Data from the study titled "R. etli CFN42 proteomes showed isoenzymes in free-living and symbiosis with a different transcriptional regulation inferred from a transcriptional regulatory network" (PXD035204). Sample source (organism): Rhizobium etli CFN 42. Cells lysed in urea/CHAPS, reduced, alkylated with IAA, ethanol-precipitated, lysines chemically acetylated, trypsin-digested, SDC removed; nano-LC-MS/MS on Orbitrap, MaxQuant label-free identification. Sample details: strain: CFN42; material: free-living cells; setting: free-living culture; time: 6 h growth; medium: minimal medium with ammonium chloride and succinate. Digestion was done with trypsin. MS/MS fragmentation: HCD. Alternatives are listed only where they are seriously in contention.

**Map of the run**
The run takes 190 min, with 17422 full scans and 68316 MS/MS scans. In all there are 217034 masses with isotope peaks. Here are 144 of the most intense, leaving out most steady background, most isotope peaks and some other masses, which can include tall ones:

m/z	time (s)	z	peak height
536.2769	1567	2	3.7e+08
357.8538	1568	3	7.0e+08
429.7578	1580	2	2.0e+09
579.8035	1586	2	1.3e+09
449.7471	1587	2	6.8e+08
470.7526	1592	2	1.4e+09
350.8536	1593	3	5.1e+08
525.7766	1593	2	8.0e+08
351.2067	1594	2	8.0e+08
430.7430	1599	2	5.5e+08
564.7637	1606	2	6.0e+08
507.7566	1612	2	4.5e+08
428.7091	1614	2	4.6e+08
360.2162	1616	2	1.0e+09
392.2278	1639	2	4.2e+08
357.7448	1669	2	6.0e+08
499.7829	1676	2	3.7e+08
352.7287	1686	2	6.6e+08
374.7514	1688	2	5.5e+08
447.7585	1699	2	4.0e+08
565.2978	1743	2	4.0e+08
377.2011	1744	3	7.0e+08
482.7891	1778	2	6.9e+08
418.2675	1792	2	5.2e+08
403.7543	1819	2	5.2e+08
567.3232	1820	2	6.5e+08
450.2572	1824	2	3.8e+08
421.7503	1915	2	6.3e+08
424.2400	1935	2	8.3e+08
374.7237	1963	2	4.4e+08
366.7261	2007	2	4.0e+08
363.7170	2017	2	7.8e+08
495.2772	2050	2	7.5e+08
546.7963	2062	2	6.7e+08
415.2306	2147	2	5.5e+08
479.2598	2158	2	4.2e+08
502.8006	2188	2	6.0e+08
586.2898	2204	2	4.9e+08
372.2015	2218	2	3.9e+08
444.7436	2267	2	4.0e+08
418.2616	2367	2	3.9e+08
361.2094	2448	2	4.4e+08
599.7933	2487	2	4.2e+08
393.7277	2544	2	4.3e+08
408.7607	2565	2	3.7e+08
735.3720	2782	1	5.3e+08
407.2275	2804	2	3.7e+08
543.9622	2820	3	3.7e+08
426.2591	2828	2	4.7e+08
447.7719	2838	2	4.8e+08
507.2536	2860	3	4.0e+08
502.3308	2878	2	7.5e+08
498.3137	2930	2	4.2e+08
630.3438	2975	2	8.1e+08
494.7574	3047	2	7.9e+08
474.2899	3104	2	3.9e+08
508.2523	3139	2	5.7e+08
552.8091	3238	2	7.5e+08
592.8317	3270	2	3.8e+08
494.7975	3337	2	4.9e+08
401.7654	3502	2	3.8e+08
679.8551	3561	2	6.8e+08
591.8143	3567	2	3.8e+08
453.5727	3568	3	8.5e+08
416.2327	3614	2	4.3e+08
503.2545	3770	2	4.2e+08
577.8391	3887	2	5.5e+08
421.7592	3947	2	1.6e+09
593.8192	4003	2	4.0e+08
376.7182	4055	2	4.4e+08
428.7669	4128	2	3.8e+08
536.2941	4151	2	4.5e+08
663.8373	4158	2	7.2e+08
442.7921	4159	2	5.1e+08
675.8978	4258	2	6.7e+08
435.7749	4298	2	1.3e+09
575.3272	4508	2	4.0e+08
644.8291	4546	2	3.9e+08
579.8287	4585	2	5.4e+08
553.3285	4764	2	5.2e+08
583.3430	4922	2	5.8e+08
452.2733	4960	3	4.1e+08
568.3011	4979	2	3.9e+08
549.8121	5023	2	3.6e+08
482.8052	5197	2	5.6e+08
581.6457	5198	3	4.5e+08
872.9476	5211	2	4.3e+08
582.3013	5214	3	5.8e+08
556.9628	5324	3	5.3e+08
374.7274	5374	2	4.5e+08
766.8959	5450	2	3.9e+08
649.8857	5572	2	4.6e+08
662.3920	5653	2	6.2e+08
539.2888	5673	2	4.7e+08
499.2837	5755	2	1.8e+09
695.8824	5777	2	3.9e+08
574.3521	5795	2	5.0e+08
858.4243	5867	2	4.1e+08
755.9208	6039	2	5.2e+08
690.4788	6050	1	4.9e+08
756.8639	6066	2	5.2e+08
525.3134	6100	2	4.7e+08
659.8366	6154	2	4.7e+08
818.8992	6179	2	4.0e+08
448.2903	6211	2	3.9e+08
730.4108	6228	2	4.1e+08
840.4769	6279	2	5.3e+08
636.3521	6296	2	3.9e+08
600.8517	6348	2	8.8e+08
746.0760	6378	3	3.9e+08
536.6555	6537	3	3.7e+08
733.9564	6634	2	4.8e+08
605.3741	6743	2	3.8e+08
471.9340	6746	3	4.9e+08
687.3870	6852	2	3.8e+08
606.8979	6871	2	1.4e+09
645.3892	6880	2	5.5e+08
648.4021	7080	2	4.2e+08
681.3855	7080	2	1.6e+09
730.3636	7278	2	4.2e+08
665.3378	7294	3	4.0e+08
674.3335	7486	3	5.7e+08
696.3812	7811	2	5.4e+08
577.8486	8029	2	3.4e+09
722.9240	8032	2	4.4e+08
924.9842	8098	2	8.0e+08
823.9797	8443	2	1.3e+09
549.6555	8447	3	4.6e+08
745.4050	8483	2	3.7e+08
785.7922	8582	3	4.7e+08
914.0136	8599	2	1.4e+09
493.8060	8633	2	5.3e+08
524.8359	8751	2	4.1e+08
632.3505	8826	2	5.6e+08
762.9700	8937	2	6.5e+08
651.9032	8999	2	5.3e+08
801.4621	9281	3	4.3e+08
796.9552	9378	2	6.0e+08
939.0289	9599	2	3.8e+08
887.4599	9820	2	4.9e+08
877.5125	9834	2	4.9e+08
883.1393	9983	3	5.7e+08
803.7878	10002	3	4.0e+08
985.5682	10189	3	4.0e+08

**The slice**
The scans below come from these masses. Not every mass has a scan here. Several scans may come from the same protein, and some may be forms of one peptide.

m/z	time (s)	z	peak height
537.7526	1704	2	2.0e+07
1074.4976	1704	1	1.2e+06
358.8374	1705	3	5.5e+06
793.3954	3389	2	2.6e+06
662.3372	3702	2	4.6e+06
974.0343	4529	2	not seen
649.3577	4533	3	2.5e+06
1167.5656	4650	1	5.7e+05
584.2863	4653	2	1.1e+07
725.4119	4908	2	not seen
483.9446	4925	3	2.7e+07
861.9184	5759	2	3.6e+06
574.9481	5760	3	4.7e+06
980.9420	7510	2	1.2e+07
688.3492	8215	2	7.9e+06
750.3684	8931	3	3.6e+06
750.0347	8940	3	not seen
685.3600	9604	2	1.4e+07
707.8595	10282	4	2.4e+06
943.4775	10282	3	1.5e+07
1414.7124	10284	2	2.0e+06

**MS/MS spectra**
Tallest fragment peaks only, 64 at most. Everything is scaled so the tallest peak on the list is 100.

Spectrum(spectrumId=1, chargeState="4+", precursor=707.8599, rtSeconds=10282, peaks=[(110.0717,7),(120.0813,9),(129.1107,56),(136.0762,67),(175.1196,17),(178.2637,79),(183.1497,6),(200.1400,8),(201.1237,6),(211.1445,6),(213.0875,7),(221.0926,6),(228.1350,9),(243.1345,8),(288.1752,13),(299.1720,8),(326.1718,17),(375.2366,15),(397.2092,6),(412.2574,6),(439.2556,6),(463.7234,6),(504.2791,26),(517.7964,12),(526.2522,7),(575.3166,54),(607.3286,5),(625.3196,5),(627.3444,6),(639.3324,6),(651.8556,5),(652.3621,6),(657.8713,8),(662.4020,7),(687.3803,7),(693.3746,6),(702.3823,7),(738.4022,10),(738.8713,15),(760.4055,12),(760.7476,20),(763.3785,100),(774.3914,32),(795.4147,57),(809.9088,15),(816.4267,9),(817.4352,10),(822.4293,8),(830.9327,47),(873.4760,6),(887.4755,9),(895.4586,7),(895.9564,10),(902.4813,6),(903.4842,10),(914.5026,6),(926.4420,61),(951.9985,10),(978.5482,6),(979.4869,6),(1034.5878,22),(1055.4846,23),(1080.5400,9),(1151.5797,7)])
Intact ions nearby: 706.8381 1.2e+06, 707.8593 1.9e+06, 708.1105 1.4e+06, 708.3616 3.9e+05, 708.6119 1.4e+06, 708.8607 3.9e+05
Suggested sequence: IPDLAEVSIGHGLTADALEYGMAETVR - secure
Protein: Pyridoxine 5'-phosphate synthase (pdxJ, Q2K6J8)
Fragment ions:
110.0717	immonium H
136.0762	immonium Y
175.1196	y1
183.1497	a2
201.1237	int(SI)
211.1445	b2
213.0875	int(PD)
221.0926	int(YG)
243.1345	int(LE)
326.1718	b3
375.2366	y3
397.2092	int(PDLA)
439.2556	b4
463.7234	y8^2+
504.2791	y4
526.2522	int(PDLAE)
575.3166	y5
625.3196	int(PDLAEV)
639.3324	b6
651.8556	b13^2+
652.3621	b13^2+ M+1
693.3746	b14-H2O^2+
702.3823	b14^2+
738.4022	b7
763.3785	y7
795.4147	b16^2+
830.9327	b17^2+
887.4755	b18^2+
926.4420	y8
951.9985	b19^2+
1055.4846	y9

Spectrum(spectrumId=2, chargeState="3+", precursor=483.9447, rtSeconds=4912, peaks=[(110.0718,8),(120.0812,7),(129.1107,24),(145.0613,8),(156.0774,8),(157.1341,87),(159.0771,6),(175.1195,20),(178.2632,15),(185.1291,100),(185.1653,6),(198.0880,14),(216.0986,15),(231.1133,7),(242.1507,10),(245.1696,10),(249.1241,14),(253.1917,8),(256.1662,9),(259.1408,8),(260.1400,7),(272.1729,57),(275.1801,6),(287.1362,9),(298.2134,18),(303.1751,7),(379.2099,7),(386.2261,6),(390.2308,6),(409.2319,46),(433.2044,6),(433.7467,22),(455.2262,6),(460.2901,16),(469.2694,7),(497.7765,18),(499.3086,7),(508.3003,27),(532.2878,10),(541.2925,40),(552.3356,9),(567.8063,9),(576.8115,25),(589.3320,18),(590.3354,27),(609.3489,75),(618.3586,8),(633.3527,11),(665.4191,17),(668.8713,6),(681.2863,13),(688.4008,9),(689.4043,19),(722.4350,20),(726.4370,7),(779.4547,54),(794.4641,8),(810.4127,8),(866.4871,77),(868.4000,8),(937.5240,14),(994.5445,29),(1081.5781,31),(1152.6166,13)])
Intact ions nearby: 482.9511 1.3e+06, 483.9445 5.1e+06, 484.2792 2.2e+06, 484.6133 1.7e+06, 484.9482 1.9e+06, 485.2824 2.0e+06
Suggested sequence: IALASGASGLTVHPR - secure
Protein: Pyridoxine 5'-phosphate synthase (pdxJ, Q2K6J8)
Fragment ions:
110.0718	immonium H
145.0613	int(SG)
157.1341	a2
159.0771	int(AS)
175.1195	y1
185.1291	b2
198.0880	int(ASG-H2O)
216.0986	int(ASG)
256.1662	int(ALA)
272.1729	y2
287.1362	int(ASGA)
298.2134	b3
390.2308	y7^2+
409.2319	y3
433.7467	y8^2+
469.2694	y9^2+
497.7765	y10^2+
508.3003	y4
532.2878	y11-H2O^2+
541.2925	y11^2+
567.8063	y12-H2O^2+
576.8115	y12^2+
609.3489	y5
633.3527	y13^2+
668.8713	y14^2+
722.4350	y6
779.4547	y7
866.4871	y8
937.5240	y9
994.5445	y10
1081.5781	y11
1152.6166	y12

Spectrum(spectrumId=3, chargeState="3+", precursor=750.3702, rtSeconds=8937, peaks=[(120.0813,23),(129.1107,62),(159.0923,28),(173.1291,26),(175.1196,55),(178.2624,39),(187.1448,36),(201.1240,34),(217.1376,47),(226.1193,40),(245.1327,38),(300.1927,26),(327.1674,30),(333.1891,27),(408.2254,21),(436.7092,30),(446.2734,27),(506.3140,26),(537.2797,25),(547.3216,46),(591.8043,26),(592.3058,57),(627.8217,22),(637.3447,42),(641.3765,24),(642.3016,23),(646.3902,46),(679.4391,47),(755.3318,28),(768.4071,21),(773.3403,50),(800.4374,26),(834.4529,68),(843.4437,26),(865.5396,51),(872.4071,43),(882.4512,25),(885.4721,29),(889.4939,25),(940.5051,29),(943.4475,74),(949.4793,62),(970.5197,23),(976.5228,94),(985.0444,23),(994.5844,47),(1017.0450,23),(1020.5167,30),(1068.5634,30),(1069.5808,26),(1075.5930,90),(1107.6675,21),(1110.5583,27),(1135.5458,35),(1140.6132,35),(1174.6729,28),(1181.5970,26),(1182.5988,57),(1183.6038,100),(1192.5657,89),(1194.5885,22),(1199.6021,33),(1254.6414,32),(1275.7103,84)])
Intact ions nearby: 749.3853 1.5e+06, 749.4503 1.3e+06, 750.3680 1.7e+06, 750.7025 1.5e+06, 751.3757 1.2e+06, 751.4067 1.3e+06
Suggested sequence: NHFAATMVALGDADGMVTGITR isolated at M+1 - secure
Protein: Malate dehydrogenase (Oxaloacetate-decarboxylating) protein (tme, Q2KD75)
Fragment ions:
120.0813	immonium F
175.1196	y1
436.7092	b8^2+
446.2734	y4
547.3216	y5
642.3016	b6
646.3902	y6
755.3318	b7-H2O
773.3403	b7
834.4529	y8
872.4071	b8
943.4475	b9
949.4793	y9
1020.5167	y10
1135.5458	y11
1192.5657	y12

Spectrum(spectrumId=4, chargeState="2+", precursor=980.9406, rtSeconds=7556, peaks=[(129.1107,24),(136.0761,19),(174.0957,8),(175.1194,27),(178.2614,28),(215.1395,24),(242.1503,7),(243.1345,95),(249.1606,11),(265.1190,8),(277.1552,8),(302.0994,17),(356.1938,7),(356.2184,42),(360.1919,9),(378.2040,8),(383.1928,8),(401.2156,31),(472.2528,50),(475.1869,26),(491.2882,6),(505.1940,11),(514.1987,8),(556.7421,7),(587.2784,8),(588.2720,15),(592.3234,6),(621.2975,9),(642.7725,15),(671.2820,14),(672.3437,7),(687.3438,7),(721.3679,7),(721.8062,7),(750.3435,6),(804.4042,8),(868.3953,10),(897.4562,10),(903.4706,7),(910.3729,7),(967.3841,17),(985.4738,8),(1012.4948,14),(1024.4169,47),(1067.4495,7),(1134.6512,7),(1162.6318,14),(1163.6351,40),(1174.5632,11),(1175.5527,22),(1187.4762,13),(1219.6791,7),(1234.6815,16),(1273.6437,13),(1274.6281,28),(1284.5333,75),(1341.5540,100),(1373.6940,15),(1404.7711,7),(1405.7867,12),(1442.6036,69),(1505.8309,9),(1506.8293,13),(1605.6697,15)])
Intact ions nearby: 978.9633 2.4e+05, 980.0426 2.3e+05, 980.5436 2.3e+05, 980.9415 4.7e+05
Suggested sequence: IELYTGPYGGC[Carbamidomethyl]YDAPER - secure
Protein: Pyridoxine 5'-phosphate synthase (pdxJ, Q2K6J8)
Fragment ions:
136.0761	immonium Y
175.1194	y1
215.1395	a2
243.1345	b2
249.1606	int(LY-CO)
265.1190	int(YT)
277.1552	int(LY)
356.2184	b3
360.1919	int(LYT-H2O)
378.2040	int(LYT)
401.2156	y3
472.2528	y4
587.2784	y5
642.7725	y11^2+
671.2820	y12^2+
721.8062	y13^2+
750.3435	y6
910.3729	y7
1024.4169	y9
1187.4762	y10
1284.5333	y11
1341.5540	y12
1442.6036	y13
1605.6697	y14

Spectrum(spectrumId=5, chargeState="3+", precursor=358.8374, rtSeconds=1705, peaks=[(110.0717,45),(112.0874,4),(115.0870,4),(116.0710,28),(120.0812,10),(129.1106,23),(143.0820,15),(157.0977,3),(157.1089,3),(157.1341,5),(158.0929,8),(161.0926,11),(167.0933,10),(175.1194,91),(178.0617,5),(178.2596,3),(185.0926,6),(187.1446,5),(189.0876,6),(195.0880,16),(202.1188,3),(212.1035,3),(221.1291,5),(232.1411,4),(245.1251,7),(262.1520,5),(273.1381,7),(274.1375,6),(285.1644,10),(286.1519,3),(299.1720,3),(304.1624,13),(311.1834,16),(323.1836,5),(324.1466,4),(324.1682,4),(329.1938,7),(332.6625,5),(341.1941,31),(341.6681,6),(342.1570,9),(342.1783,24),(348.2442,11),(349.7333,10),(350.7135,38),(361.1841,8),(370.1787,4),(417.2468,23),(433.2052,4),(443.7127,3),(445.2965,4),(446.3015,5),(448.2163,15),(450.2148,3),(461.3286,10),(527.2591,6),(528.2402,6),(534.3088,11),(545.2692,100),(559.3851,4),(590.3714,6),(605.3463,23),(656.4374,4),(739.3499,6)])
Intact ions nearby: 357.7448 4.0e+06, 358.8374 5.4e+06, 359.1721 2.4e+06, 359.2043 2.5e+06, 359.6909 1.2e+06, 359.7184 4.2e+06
Suggested sequence: STFGHPSGER - secure
Protein: Malate dehydrogenase (Oxaloacetate-decarboxylating) protein (tme, Q2KD75)
Fragment ions:
110.0717	immonium H
112.0874	immonium R-NH3
120.0812	immonium F
157.0977	int(PS-CO)
157.1089	y1-H2O
158.0929	y1-NH3
161.0926	a2
167.0933	int(GH-CO)
175.1194	y1
185.0926	int(PS)
189.0876	b2
195.0880	int(GH)
273.1381	y5^2+
286.1519	y2-H2O
304.1624	y2
332.6625	y6-H2O^2+
341.6681	y6^2+
342.1570	int(FGH)
361.1841	y3
370.1787	y7^2+
443.7127	y8^2+
448.2163	y4
527.2591	y5-H2O
528.2402	y5-NH3
545.2692	y5
739.3499	y7

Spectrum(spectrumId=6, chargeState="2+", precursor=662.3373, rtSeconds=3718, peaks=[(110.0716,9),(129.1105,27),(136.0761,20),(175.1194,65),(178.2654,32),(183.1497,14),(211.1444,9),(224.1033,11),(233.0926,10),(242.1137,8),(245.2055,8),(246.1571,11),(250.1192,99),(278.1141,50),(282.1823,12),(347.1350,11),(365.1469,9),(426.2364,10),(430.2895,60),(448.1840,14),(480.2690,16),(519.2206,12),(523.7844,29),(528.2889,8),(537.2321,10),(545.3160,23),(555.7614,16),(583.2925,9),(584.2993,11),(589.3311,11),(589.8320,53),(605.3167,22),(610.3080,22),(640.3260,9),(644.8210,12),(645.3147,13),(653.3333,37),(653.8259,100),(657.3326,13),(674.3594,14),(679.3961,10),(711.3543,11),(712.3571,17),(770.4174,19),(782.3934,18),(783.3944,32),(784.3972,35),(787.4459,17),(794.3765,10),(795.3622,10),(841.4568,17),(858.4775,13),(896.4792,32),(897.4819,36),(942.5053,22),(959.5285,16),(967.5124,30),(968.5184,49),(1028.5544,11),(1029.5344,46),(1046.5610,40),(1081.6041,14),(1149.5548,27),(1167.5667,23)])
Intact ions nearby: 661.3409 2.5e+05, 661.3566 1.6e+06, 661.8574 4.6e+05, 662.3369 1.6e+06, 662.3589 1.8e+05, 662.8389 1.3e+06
Suggested sequence: NYSTALEDVRR - secure
Protein: Malate dehydrogenase (Oxaloacetate-decarboxylating) protein (tme, Q2KD75)
Fragment ions:
136.0761	immonium Y
175.1194	y1
250.1192	a2
278.1141	b2
347.1350	b3-H2O
365.1469	b3
430.2895	y3
448.1840	b4-H2O
480.2690	y8^2+
519.2206	b5-H2O
523.7844	y9^2+
528.2889	y4-NH3
537.2321	b5
545.3160	y4
605.3167	y10^2+
653.3333	prec-H2O^2+
653.8259	prec-NH3^2+
657.3326	y5-NH3
674.3594	y5
770.4174	y6-NH3
787.4459	y6
841.4568	y7-NH3
858.4775	y7
942.5053	y8-NH3
959.5285	y8
1028.5544	y9-H2O
1029.5344	y9-NH3
1046.5610	y9
1149.5548	b10
Apparently also in the isolation window: GSPLALAQAHEAR, 2+, precursor 660.86. Ions: b3 242.1137, y2 246.1571, b5 426.2364, y5 583.2925, y6 711.3543, y7 782.3934

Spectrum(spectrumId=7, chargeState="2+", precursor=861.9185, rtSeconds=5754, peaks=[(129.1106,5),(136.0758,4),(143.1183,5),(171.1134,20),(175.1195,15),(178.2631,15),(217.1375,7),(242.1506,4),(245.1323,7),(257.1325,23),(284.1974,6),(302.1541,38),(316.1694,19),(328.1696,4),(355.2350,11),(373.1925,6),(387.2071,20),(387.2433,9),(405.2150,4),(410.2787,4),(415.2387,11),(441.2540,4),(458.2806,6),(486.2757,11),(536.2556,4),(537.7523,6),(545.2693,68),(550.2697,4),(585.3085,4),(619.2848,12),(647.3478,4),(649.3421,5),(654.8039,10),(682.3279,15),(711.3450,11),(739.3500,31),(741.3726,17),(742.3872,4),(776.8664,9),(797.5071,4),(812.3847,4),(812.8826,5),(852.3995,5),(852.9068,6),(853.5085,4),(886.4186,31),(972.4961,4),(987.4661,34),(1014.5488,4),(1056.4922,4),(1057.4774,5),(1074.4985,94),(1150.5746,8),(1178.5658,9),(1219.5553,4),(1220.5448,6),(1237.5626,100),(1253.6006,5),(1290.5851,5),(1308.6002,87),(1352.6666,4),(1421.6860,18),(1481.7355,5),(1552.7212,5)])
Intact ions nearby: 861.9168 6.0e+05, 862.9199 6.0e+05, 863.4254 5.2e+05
Compared with scan 5, the neutral mass is about 648.33 Da heavier. The peaks in common include that scan's y1, y5 and y7.
Suggested sequence: VAMLAYSTFGHPSGER - secure
Protein: Malate dehydrogenase (Oxaloacetate-decarboxylating) protein (tme, Q2KD75)
Fragment ions:
136.0758	immonium Y
143.1183	a2
171.1134	b2
175.1195	y1
217.1375	int(ML-CO)
245.1323	int(ML)
302.1541	b3
316.1694	int(AML)
387.2071	int(AMLA)
387.2433	a4
415.2387	b4
458.2806	a5
486.2757	b5
537.7523	y10^2+
545.2693	y5
619.2848	y11^2+
649.3421	b6
654.8039	y12^2+
682.3279	y6
711.3450	y13^2+
739.3500	y7
776.8664	y14^2+
812.3847	y15^2+
812.8826	y15^2+ M+1
852.9068	prec-H2O^2+
886.4186	y8
987.4661	y9
1056.4922	y10-H2O
1057.4774	y10-NH3
1074.4985	y10
1150.5746	a11
1178.5658	b11
1219.5553	y11-H2O
1220.5448	y11-NH3
1237.5626	y11
1290.5851	y12-H2O
1308.6002	y12
1421.6860	y13
1552.7212	y14

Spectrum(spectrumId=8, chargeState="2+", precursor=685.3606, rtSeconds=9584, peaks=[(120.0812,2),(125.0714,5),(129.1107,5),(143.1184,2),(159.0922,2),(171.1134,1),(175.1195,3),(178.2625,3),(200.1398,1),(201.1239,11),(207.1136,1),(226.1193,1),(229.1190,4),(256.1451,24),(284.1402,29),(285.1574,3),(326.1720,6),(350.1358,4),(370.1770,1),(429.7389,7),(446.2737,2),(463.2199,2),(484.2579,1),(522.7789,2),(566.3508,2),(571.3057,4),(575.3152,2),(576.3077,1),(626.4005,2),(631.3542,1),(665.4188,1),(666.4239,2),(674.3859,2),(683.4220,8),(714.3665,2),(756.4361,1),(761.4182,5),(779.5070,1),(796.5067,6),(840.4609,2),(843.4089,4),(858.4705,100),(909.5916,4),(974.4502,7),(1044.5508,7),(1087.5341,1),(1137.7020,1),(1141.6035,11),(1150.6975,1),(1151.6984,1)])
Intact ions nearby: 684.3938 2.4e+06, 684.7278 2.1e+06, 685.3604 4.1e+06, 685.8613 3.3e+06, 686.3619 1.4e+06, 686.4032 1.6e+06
Suggested sequence: DLPWPSVETLGR - secure
Protein: Pyridoxine 5'-phosphate synthase (pdxJ, Q2K6J8)
Fragment ions:
143.1184	int(LG-CO)
159.0922	immonium W
171.1134	int(LG)
175.1195	y1
201.1239	a2
229.1190	b2
256.1451	int(PW-CO)
284.1402	int(PW)
326.1720	b3
429.7389	y8^2+
446.2737	y4
522.7789	y9^2+
571.3057	y10^2+
575.3152	y5
674.3859	y6
761.4182	y7
840.4609	y8-H2O
858.4705	y8
1044.5508	y9
1141.6035	y10

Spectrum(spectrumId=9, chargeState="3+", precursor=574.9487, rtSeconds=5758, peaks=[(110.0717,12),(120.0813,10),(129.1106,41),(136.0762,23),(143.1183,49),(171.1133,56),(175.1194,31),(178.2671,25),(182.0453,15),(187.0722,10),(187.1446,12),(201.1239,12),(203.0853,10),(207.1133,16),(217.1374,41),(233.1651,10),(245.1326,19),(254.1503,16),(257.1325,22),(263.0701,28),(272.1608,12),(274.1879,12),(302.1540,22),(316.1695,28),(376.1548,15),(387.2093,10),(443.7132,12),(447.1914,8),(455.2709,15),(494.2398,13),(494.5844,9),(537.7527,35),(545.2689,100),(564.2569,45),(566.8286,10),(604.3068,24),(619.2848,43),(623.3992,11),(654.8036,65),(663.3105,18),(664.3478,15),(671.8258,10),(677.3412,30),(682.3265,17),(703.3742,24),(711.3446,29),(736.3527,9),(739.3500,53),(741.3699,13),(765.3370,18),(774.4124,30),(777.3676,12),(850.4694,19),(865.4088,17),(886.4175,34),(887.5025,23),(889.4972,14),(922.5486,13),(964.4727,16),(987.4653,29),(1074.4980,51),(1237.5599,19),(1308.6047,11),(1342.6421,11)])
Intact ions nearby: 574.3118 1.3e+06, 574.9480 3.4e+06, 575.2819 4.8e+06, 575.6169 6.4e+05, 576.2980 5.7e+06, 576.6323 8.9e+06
Same neutral mass as scan 7, at another charge and at about the same time. Recurring here: that scan's y9, y10, y10^2+, y11, y11^2+, y12, y12^2+ and y13^2+.
Suggested sequence: VAMLAYSTFGHPSGER - secure
Protein: Malate dehydrogenase (Oxaloacetate-decarboxylating) protein (tme, Q2KD75)
Fragment ions:
110.0717	immonium H
120.0813	immonium F
136.0762	immonium Y
143.1183	a2
171.1133	b2
175.1194	y1
187.0722	int(GE)
203.0853	int(AM)
217.1374	int(ML-CO)
245.1326	int(ML)
302.1540	b3
316.1695	int(AML)
387.2093	int(AMLA)
443.7132	y8^2+
494.2398	y9^2+
537.7527	y10^2+
545.2689	y5
619.2848	y11^2+
654.8036	y12^2+
682.3265	y6
711.3446	y13^2+
739.3500	y7
886.4175	y8
987.4653	y9
1074.4980	y10
1237.5599	y11
1308.6047	y12

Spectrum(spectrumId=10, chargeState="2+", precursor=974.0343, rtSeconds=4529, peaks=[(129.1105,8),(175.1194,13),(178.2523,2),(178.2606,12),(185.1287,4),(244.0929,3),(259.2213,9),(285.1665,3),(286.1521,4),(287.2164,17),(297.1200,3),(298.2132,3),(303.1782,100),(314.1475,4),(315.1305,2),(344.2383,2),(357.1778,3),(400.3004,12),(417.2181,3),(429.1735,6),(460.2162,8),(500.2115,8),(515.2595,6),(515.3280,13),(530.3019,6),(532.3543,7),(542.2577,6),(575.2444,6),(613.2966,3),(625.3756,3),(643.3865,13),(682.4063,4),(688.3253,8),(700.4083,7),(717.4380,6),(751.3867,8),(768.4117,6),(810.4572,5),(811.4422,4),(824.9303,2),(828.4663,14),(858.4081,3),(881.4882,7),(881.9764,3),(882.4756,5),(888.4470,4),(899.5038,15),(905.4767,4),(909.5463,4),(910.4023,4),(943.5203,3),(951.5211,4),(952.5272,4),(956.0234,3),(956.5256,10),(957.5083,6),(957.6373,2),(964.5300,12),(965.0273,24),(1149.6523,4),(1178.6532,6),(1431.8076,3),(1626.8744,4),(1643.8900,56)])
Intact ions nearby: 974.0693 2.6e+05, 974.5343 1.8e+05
Suggested sequence: IALASGASGLTVHPRPDQR isolated at M+1 - probable
Protein: Pyridoxine 5'-phosphate synthase (pdxJ, Q2K6J8)
Fragment ions:
175.1194	y1
185.1287	b2
244.0929	int(DQ)
285.1665	y2-H2O
286.1521	y2-NH3
298.2132	b3
303.1782	y2
515.2595	y4
751.3867	y6-NH3
768.4117	y6
824.9303	y16^2+
888.4470	y7-NH3
905.4767	y7
964.5300	prec-H2O^2+
965.0273	prec-NH3^2+
1178.6532	b13
1431.8076	b15
1626.8744	b17-NH3
1643.8900	b17

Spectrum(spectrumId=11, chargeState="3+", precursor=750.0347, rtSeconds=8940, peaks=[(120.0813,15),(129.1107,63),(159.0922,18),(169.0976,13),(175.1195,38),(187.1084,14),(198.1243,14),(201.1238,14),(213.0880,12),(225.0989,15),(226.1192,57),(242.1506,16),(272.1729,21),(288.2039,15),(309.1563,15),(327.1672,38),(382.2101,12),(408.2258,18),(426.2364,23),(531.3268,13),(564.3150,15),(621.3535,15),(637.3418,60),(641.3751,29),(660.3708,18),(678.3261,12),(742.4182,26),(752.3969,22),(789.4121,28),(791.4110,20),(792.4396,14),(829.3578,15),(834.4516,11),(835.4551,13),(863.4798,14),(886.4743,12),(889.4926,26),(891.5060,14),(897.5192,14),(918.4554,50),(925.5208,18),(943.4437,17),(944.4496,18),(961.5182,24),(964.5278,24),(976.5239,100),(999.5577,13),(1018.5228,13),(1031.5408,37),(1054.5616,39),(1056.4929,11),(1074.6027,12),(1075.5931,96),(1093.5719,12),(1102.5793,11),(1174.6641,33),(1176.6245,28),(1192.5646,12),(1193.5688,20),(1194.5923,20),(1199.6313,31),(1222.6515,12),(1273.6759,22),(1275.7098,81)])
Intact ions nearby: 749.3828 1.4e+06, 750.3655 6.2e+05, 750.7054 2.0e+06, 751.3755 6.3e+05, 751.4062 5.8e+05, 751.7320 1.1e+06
Suggested sequence: NHFAATMVALGDADGMVTGITR - uncertain
Protein: Malate dehydrogenase (Oxaloacetate-decarboxylating) protein (tme, Q2KD75), if the peptide is right
Fragment ions:
120.0813	immonium F
175.1195	y1
834.4516	y8
943.4437	b9
944.4496	b9 M+1
1192.5646	y12

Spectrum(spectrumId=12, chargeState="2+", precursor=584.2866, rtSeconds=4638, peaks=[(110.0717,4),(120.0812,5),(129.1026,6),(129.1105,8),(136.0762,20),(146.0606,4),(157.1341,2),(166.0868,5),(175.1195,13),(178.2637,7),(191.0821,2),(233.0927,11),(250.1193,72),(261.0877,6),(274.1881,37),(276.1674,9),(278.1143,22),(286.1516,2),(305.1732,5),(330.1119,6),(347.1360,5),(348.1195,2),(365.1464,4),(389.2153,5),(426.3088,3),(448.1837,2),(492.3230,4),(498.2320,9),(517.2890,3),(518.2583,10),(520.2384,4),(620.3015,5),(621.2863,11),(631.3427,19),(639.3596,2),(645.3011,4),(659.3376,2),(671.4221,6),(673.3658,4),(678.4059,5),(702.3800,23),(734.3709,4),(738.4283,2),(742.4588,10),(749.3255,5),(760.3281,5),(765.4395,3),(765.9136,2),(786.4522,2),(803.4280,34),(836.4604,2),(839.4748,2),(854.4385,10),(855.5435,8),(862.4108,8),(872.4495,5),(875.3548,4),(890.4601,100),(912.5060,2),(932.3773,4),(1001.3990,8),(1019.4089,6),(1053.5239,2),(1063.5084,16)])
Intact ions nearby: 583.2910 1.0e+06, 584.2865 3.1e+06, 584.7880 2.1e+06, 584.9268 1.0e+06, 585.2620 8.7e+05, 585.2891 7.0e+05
Compared with scan 6, the neutral mass is about 156.10 Da lighter. The peaks in common include scan 6's b2, b3 and y1. Moved by the same mass: that scan's y3 to 274.1881 (y2 here), y4 to 389.2153 (y3 here), y5 to 518.2583 (y4 here), y6 to 631.3427 (y5 here), y7 to 702.3800 (y6 here).
Suggested sequence: NYSTALEDVR - secure
Protein: Malate dehydrogenase (Oxaloacetate-decarboxylating) protein (tme, Q2KD75)
Fragment ions:
136.0762	immonium Y
175.1195	y1
250.1193	a2
261.0877	b2-NH3
274.1881	y2
278.1143	b2
347.1360	b3-H2O
348.1195	b3-NH3
365.1464	b3
389.2153	y3
448.1837	b4-H2O
518.2583	y4
631.3427	y5
702.3800	y6
803.4280	y7
872.4495	y8-H2O
890.4601	y8
1053.5239	y9

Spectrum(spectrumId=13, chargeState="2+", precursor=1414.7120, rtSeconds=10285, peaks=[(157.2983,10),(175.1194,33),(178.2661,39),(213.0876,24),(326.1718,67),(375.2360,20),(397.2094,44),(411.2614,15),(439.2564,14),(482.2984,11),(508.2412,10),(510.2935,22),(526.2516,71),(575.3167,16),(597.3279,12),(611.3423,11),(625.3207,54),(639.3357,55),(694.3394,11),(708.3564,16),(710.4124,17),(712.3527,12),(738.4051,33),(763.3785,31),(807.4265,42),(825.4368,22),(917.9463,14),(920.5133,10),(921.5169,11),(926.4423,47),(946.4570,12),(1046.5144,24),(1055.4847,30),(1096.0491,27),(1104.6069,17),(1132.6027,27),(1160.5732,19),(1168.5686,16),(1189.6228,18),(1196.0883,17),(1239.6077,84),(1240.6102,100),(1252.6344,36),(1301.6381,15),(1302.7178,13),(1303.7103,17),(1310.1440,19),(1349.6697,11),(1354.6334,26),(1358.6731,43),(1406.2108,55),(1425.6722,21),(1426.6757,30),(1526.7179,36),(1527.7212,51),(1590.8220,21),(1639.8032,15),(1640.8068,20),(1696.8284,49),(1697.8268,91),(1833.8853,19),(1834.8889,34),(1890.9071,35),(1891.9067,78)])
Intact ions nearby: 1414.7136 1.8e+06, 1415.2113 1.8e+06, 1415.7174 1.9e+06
Same neutral mass as scan 1, in a different charge state and at about the same time. The peaks in common include that scan's b6, b7, y1, y3, y5, y7, y8 and y9.
Suggested sequence: IPDLAEVSIGHGLTADALEYGMAETVR - secure
Protein: Pyridoxine 5'-phosphate synthase (pdxJ, Q2K6J8)
Fragment ions:
175.1194	y1
213.0876	int(PD)
326.1718	b3
375.2360	y3
397.2094	int(PDLA)
411.2614	a4
439.2564	b4
482.2984	a5
510.2935	b5
526.2516	int(PDLAE)
575.3167	y5
611.3423	a6
625.3207	int(PDLAEV)
639.3357	b6
710.4124	a7
738.4051	b7
763.3785	y7
807.4265	b8-H2O
825.4368	b8
920.5133	b9-H2O
921.5169	b9-H2O M+1
926.4423	y8
1055.4847	y9
1104.6069	a11
1132.6027	b11
1168.5686	y10
1189.6228	b12
1239.6077	y11
1240.6102	y11 M+1
1302.7178	b13
1303.7103	b13 M+1
1349.6697	y26-NH3^2+
1354.6334	y12
1406.2108	prec-NH3^2+
1425.6722	y13
1426.6757	y13 M+1
1526.7179	y14
1527.7212	y14 M+1
1639.8032	y15
1640.8068	y15 M+1
1696.8284	y16
1697.8268	y16 M+1
1833.8853	y17
1834.8889	y17 M+1
1890.9071	y18
1891.9067	y18 M+1

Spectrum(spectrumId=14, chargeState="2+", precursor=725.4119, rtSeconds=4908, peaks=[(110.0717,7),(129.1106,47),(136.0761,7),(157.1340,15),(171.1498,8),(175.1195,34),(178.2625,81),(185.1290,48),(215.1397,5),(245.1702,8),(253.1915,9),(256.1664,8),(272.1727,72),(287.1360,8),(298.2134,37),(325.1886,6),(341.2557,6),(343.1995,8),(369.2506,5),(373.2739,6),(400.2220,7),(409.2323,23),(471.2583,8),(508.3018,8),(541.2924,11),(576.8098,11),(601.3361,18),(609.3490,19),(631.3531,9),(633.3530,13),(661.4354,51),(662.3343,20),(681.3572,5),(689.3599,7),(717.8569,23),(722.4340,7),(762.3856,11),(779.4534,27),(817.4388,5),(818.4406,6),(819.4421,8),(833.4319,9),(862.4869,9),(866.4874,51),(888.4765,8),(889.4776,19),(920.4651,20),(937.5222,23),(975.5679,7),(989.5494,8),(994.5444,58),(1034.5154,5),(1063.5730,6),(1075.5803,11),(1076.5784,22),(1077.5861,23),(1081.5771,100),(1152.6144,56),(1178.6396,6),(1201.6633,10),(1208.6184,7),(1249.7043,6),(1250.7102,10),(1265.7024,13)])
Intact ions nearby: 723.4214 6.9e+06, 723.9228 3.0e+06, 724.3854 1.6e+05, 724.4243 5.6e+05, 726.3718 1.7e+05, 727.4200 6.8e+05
Same neutral mass as scan 2, in a different charge state and at about the same time. Recurring here: scan 2's y8, y9, y10, y11, y11^2+, y12, y12^2+ and y13^2+.
Suggested sequence: IALASGASGLTVHPR - secure
Protein: Pyridoxine 5'-phosphate synthase (pdxJ, Q2K6J8)
Fragment ions:
110.0717	immonium H
157.1340	a2
175.1195	y1
185.1290	b2
215.1397	int(LT)
256.1664	int(ALA)
272.1727	y2
287.1360	int(ASGA)
298.2134	b3
341.2557	a4
343.1995	int(ALAS)
369.2506	b4
409.2323	y3
508.3018	y4
541.2924	y11^2+
576.8098	y12^2+
609.3490	y5
633.3530	y13^2+
722.4340	y6
779.4534	y7
866.4874	y8
937.5222	y9
994.5444	y10
1063.5730	y11-H2O
1081.5771	y11
1152.6144	y12
1265.7024	y13

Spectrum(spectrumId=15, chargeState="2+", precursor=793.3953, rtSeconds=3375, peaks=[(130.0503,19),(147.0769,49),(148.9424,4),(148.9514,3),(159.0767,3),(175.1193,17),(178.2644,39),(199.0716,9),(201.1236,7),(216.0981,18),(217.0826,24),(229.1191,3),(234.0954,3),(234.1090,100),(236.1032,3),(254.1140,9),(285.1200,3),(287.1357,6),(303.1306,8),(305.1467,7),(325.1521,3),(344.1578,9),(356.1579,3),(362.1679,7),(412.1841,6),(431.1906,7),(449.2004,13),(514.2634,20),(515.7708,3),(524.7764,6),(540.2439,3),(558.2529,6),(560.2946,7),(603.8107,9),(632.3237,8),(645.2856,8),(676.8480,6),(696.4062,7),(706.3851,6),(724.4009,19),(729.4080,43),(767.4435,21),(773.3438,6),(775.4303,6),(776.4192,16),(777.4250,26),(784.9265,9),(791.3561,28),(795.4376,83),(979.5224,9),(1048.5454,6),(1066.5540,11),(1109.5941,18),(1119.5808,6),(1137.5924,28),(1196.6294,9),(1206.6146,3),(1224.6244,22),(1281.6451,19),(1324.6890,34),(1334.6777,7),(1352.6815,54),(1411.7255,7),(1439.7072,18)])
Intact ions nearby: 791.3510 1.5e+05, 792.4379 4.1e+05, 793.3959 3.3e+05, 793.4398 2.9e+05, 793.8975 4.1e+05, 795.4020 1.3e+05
Suggested sequence: EVERPLAPSSASGASQ - secure
Protein: Hypothetical conserved protein (RHE_CH01715, Q2K9H6)
Fragment ions:
130.0503	y1-NH3
147.0769	y1
159.0767	int(SA)
201.1236	a2
216.0981	y2-H2O
217.0826	y2-NH3
229.1191	b2
234.1090	y2
287.1357	y3-H2O
303.1306	int(SASG)
305.1467	y3
344.1578	y4-H2O
362.1679	y4
431.1906	y5-H2O
449.2004	y5
514.2634	b4
524.7764	b10-H2O^2+
560.2946	b11-H2O^2+
603.8107	b12-H2O^2+
632.3237	b13-H2O^2+
676.8480	b14^2+
696.4062	a6
706.3851	b6-H2O
724.4009	b6
767.4435	a7
773.3438	y9-H2O
777.4250	b7-H2O
791.3561	y9
795.4376	b7
979.5224	b9
1048.5454	b10-H2O
1066.5540	b10
1109.5941	a11
1119.5808	b11-H2O
1137.5924	b11
1196.6294	a12
1206.6146	b12-H2O
1224.6244	b12
1281.6451	b13
1324.6890	a14
1334.6777	b14-H2O
1352.6815	b14
1411.7255	a15
1439.7072	b15

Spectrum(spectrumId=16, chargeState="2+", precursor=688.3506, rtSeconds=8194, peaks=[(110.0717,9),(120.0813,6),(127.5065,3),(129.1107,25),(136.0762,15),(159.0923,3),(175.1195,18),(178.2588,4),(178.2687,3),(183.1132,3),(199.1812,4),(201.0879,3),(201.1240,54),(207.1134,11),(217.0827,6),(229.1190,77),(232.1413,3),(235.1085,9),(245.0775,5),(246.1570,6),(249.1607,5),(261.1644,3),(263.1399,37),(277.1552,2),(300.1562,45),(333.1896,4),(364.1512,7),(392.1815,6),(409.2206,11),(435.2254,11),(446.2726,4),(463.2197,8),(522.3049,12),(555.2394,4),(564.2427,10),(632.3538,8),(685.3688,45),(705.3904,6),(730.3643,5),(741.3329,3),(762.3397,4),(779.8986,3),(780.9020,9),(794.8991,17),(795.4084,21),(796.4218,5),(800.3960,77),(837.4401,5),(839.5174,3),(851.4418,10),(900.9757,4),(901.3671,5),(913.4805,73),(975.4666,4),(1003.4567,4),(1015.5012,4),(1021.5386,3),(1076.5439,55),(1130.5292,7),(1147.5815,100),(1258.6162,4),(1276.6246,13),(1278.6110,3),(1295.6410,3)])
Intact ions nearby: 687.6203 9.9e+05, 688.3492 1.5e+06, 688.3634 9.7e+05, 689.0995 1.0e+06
Suggested sequence: VEAYIDYLYAR - secure
Protein: Malate dehydrogenase (Oxaloacetate-decarboxylating) protein (tme, Q2KD75)
Fragment ions:
136.0762	immonium Y
175.1195	y1
201.0879	int(EA)
201.1240	a2
207.1134	int(AY-CO)
229.1190	b2
235.1085	int(AY)
246.1570	y2
249.1607	int(YI-CO)
277.1552	int(YI)
300.1562	b3
364.1512	int(EAY)
392.1815	int(YID)
409.2206	y3
435.2254	a4
463.2197	b4
522.3049	y4
685.3688	y5
800.3960	y6
913.4805	y7
1076.5439	y8
1147.5815	y9
1258.6162	y10-H2O
1276.6246	y10
Apparently also in the isolation window: DEDGYYWITGR, 2+, precursor 687.80. Ions: y2 232.1413, b2 245.0775, y3 333.1896, y4 446.2726, y5 632.3538, y8 1015.5012, y9 1130.5292

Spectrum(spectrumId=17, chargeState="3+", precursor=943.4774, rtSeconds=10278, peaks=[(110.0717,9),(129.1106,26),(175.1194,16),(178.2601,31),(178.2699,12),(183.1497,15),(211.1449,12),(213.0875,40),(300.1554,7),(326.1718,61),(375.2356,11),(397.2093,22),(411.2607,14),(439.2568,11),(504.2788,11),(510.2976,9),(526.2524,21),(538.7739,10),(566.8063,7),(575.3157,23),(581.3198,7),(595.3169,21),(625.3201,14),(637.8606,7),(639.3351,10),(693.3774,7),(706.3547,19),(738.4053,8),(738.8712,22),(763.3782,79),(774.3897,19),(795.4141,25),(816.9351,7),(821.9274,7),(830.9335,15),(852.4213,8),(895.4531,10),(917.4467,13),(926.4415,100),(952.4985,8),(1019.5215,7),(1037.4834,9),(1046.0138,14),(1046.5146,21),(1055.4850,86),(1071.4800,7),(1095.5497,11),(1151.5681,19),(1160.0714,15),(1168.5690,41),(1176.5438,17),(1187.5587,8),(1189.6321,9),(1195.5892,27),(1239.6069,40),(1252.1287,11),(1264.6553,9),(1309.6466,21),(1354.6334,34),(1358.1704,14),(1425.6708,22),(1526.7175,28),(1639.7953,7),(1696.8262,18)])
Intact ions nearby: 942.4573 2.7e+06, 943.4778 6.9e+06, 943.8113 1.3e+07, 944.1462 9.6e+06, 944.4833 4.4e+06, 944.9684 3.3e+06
Same neutral mass as scan 1, in a different charge state and at about the same time. Shared peaks include scan 1's b17^2+, y1, y3, y4, y5, y7, y8 and y9.
Suggested sequence: IPDLAEVSIGHGLTADALEYGMAETVR - secure
Protein: Pyridoxine 5'-phosphate synthase (pdxJ, Q2K6J8)
Fragment ions:
110.0717	immonium H
175.1194	y1
183.1497	a2
211.1449	b2
213.0875	int(PD)
300.1554	int(DLA)
326.1718	b3
375.2356	y3
397.2093	int(PDLA)
411.2607	a4
439.2568	b4
504.2788	y4
510.2976	b5
526.2524	int(PDLAE)
566.8063	b11^2+
575.3157	y5
595.3169	b12^2+
625.3201	int(PDLAEV)
639.3351	b6
693.3774	b14-H2O^2+
706.3547	y6
738.4053	b7
763.3782	y7
795.4141	b16^2+
821.9274	b17-H2O^2+
830.9335	b17^2+
917.4467	y17^2+
926.4415	y8
1037.4834	y9-H2O
1046.0138	y20^2+
1046.5146	y20^2+ M+1
1055.4850	y9
1095.5497	y21^2+
1160.0714	y22^2+
1168.5690	y10
1189.6321	b12
1195.5892	y23^2+
1239.6069	y11
1252.1287	y24^2+
1309.6466	y25^2+
1354.6334	y12
1358.1704	y26^2+
1425.6708	y13
1526.7175	y14
1639.7953	y15
1696.8262	y16

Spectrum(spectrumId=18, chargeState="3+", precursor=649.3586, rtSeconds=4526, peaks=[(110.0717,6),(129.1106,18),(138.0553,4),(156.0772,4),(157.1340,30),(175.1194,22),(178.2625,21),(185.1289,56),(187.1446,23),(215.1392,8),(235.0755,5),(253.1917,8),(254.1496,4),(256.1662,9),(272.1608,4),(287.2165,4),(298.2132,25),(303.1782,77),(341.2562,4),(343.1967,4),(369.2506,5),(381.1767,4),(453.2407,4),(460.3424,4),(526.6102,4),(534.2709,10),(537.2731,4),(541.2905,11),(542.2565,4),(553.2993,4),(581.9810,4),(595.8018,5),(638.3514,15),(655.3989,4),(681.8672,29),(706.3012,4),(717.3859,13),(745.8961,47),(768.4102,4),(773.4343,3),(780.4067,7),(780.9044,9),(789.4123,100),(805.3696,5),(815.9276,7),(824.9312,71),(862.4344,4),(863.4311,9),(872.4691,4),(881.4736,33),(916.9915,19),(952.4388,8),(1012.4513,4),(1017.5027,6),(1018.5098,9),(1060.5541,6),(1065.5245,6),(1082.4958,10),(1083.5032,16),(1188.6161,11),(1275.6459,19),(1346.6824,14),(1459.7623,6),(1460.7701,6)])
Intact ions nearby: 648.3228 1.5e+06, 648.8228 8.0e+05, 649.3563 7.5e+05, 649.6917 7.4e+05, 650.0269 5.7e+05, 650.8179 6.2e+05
Compared with scan 2, this peptide measures about 496.24 Da heavier. Shared peaks include scan 2's b2, b3 and y1. Shifted by that mass, divided by the ion's charge: that scan's y2 to 768.4102 (y6 here), y8^2+ to 681.8672 (y12^2+ here), y9^2+ to 717.3859 (y13^2+ here), y10^2+ to 745.8961 (y14^2+ here), y11^2+ to 789.4123 (y15^2+ here).
Suggested sequence: IALASGASGLTVHPRPDQR - secure
Protein: Pyridoxine 5'-phosphate synthase (pdxJ, Q2K6J8)
Fragment ions:
110.0717	immonium H
157.1340	a2
175.1194	y1
185.1289	b2
187.1446	int(LT-CO)
215.1392	int(LT)
254.1496	int(LAS-H2O)
256.1662	int(ALA)
272.1608	int(LAS)
298.2132	b3
303.1782	y2
341.2562	a4
343.1967	int(ALAS)
369.2506	b4
453.2407	y7^2+
553.2993	y9^2+
638.3514	b14^2+
681.8672	y12^2+
717.3859	y13^2+
745.8961	y14^2+
768.4102	y6
780.4067	y15-H2O^2+
780.9044	y15-NH3^2+
789.4123	y15^2+
815.9276	y16-H2O^2+
824.9312	y16^2+
872.4691	y17-H2O^2+
881.4736	y17^2+
916.9915	y18^2+

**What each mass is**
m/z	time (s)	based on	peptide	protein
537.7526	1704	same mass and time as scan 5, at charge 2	STFGHPSGER	tme
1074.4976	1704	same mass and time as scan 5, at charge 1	STFGHPSGER	tme
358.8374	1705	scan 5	STFGHPSGER	tme
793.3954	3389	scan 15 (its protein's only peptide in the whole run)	EVERPLAPSSASGASQ	Hypothetical conserved protein (Q2K9H6) (rests on one peptide)
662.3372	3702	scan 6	NYSTALEDVRR	tme
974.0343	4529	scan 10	IALASGASGLTVHPRPDQR isolated at M+1	pdxJ
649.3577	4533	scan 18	IALASGASGLTVHPRPDQR	pdxJ
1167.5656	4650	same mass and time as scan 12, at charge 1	NYSTALEDVR	tme
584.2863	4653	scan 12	NYSTALEDVR	tme
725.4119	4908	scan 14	IALASGASGLTVHPR	pdxJ
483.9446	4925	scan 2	IALASGASGLTVHPR	pdxJ
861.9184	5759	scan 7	VAMLAYSTFGHPSGER	tme
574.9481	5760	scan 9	VAMLAYSTFGHPSGER	tme
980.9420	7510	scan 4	IELYTGPYGGC[Carbamidomethyl]YDAPER	pdxJ
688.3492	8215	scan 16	VEAYIDYLYAR	tme
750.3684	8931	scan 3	NHFAATMVALGDADGMVTGITR isolated at M+1	tme
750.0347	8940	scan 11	NHFAATMVALGDADGMVTGITR (only a guess)	tme, if the peptide is right
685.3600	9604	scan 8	DLPWPSVETLGR	pdxJ
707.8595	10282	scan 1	IPDLAEVSIGHGLTADALEYGMAETVR	pdxJ
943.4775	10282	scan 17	IPDLAEVSIGHGLTADALEYGMAETVR	pdxJ
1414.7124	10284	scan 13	IPDLAEVSIGHGLTADALEYGMAETVR	pdxJ

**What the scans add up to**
- Scans 1, 2, 4, 8, 10, 13, 14, 17 and 18: 5 peptides of Pyridoxine 5'-phosphate synthase (pdxJ, Q2K6J8). These scans cover residues 20-50, 158-174 and 214-240 of its 250 residues.
- Scans 3, 5, 6, 7, 9, 12 and 16: 6 peptides of Malate dehydrogenase (Oxaloacetate-decarboxylating) protein (tme, Q2KD75). These scans cover residues 515-525, 545-577 and 636-651 of its 760 residues. Scan 11 may belong here too.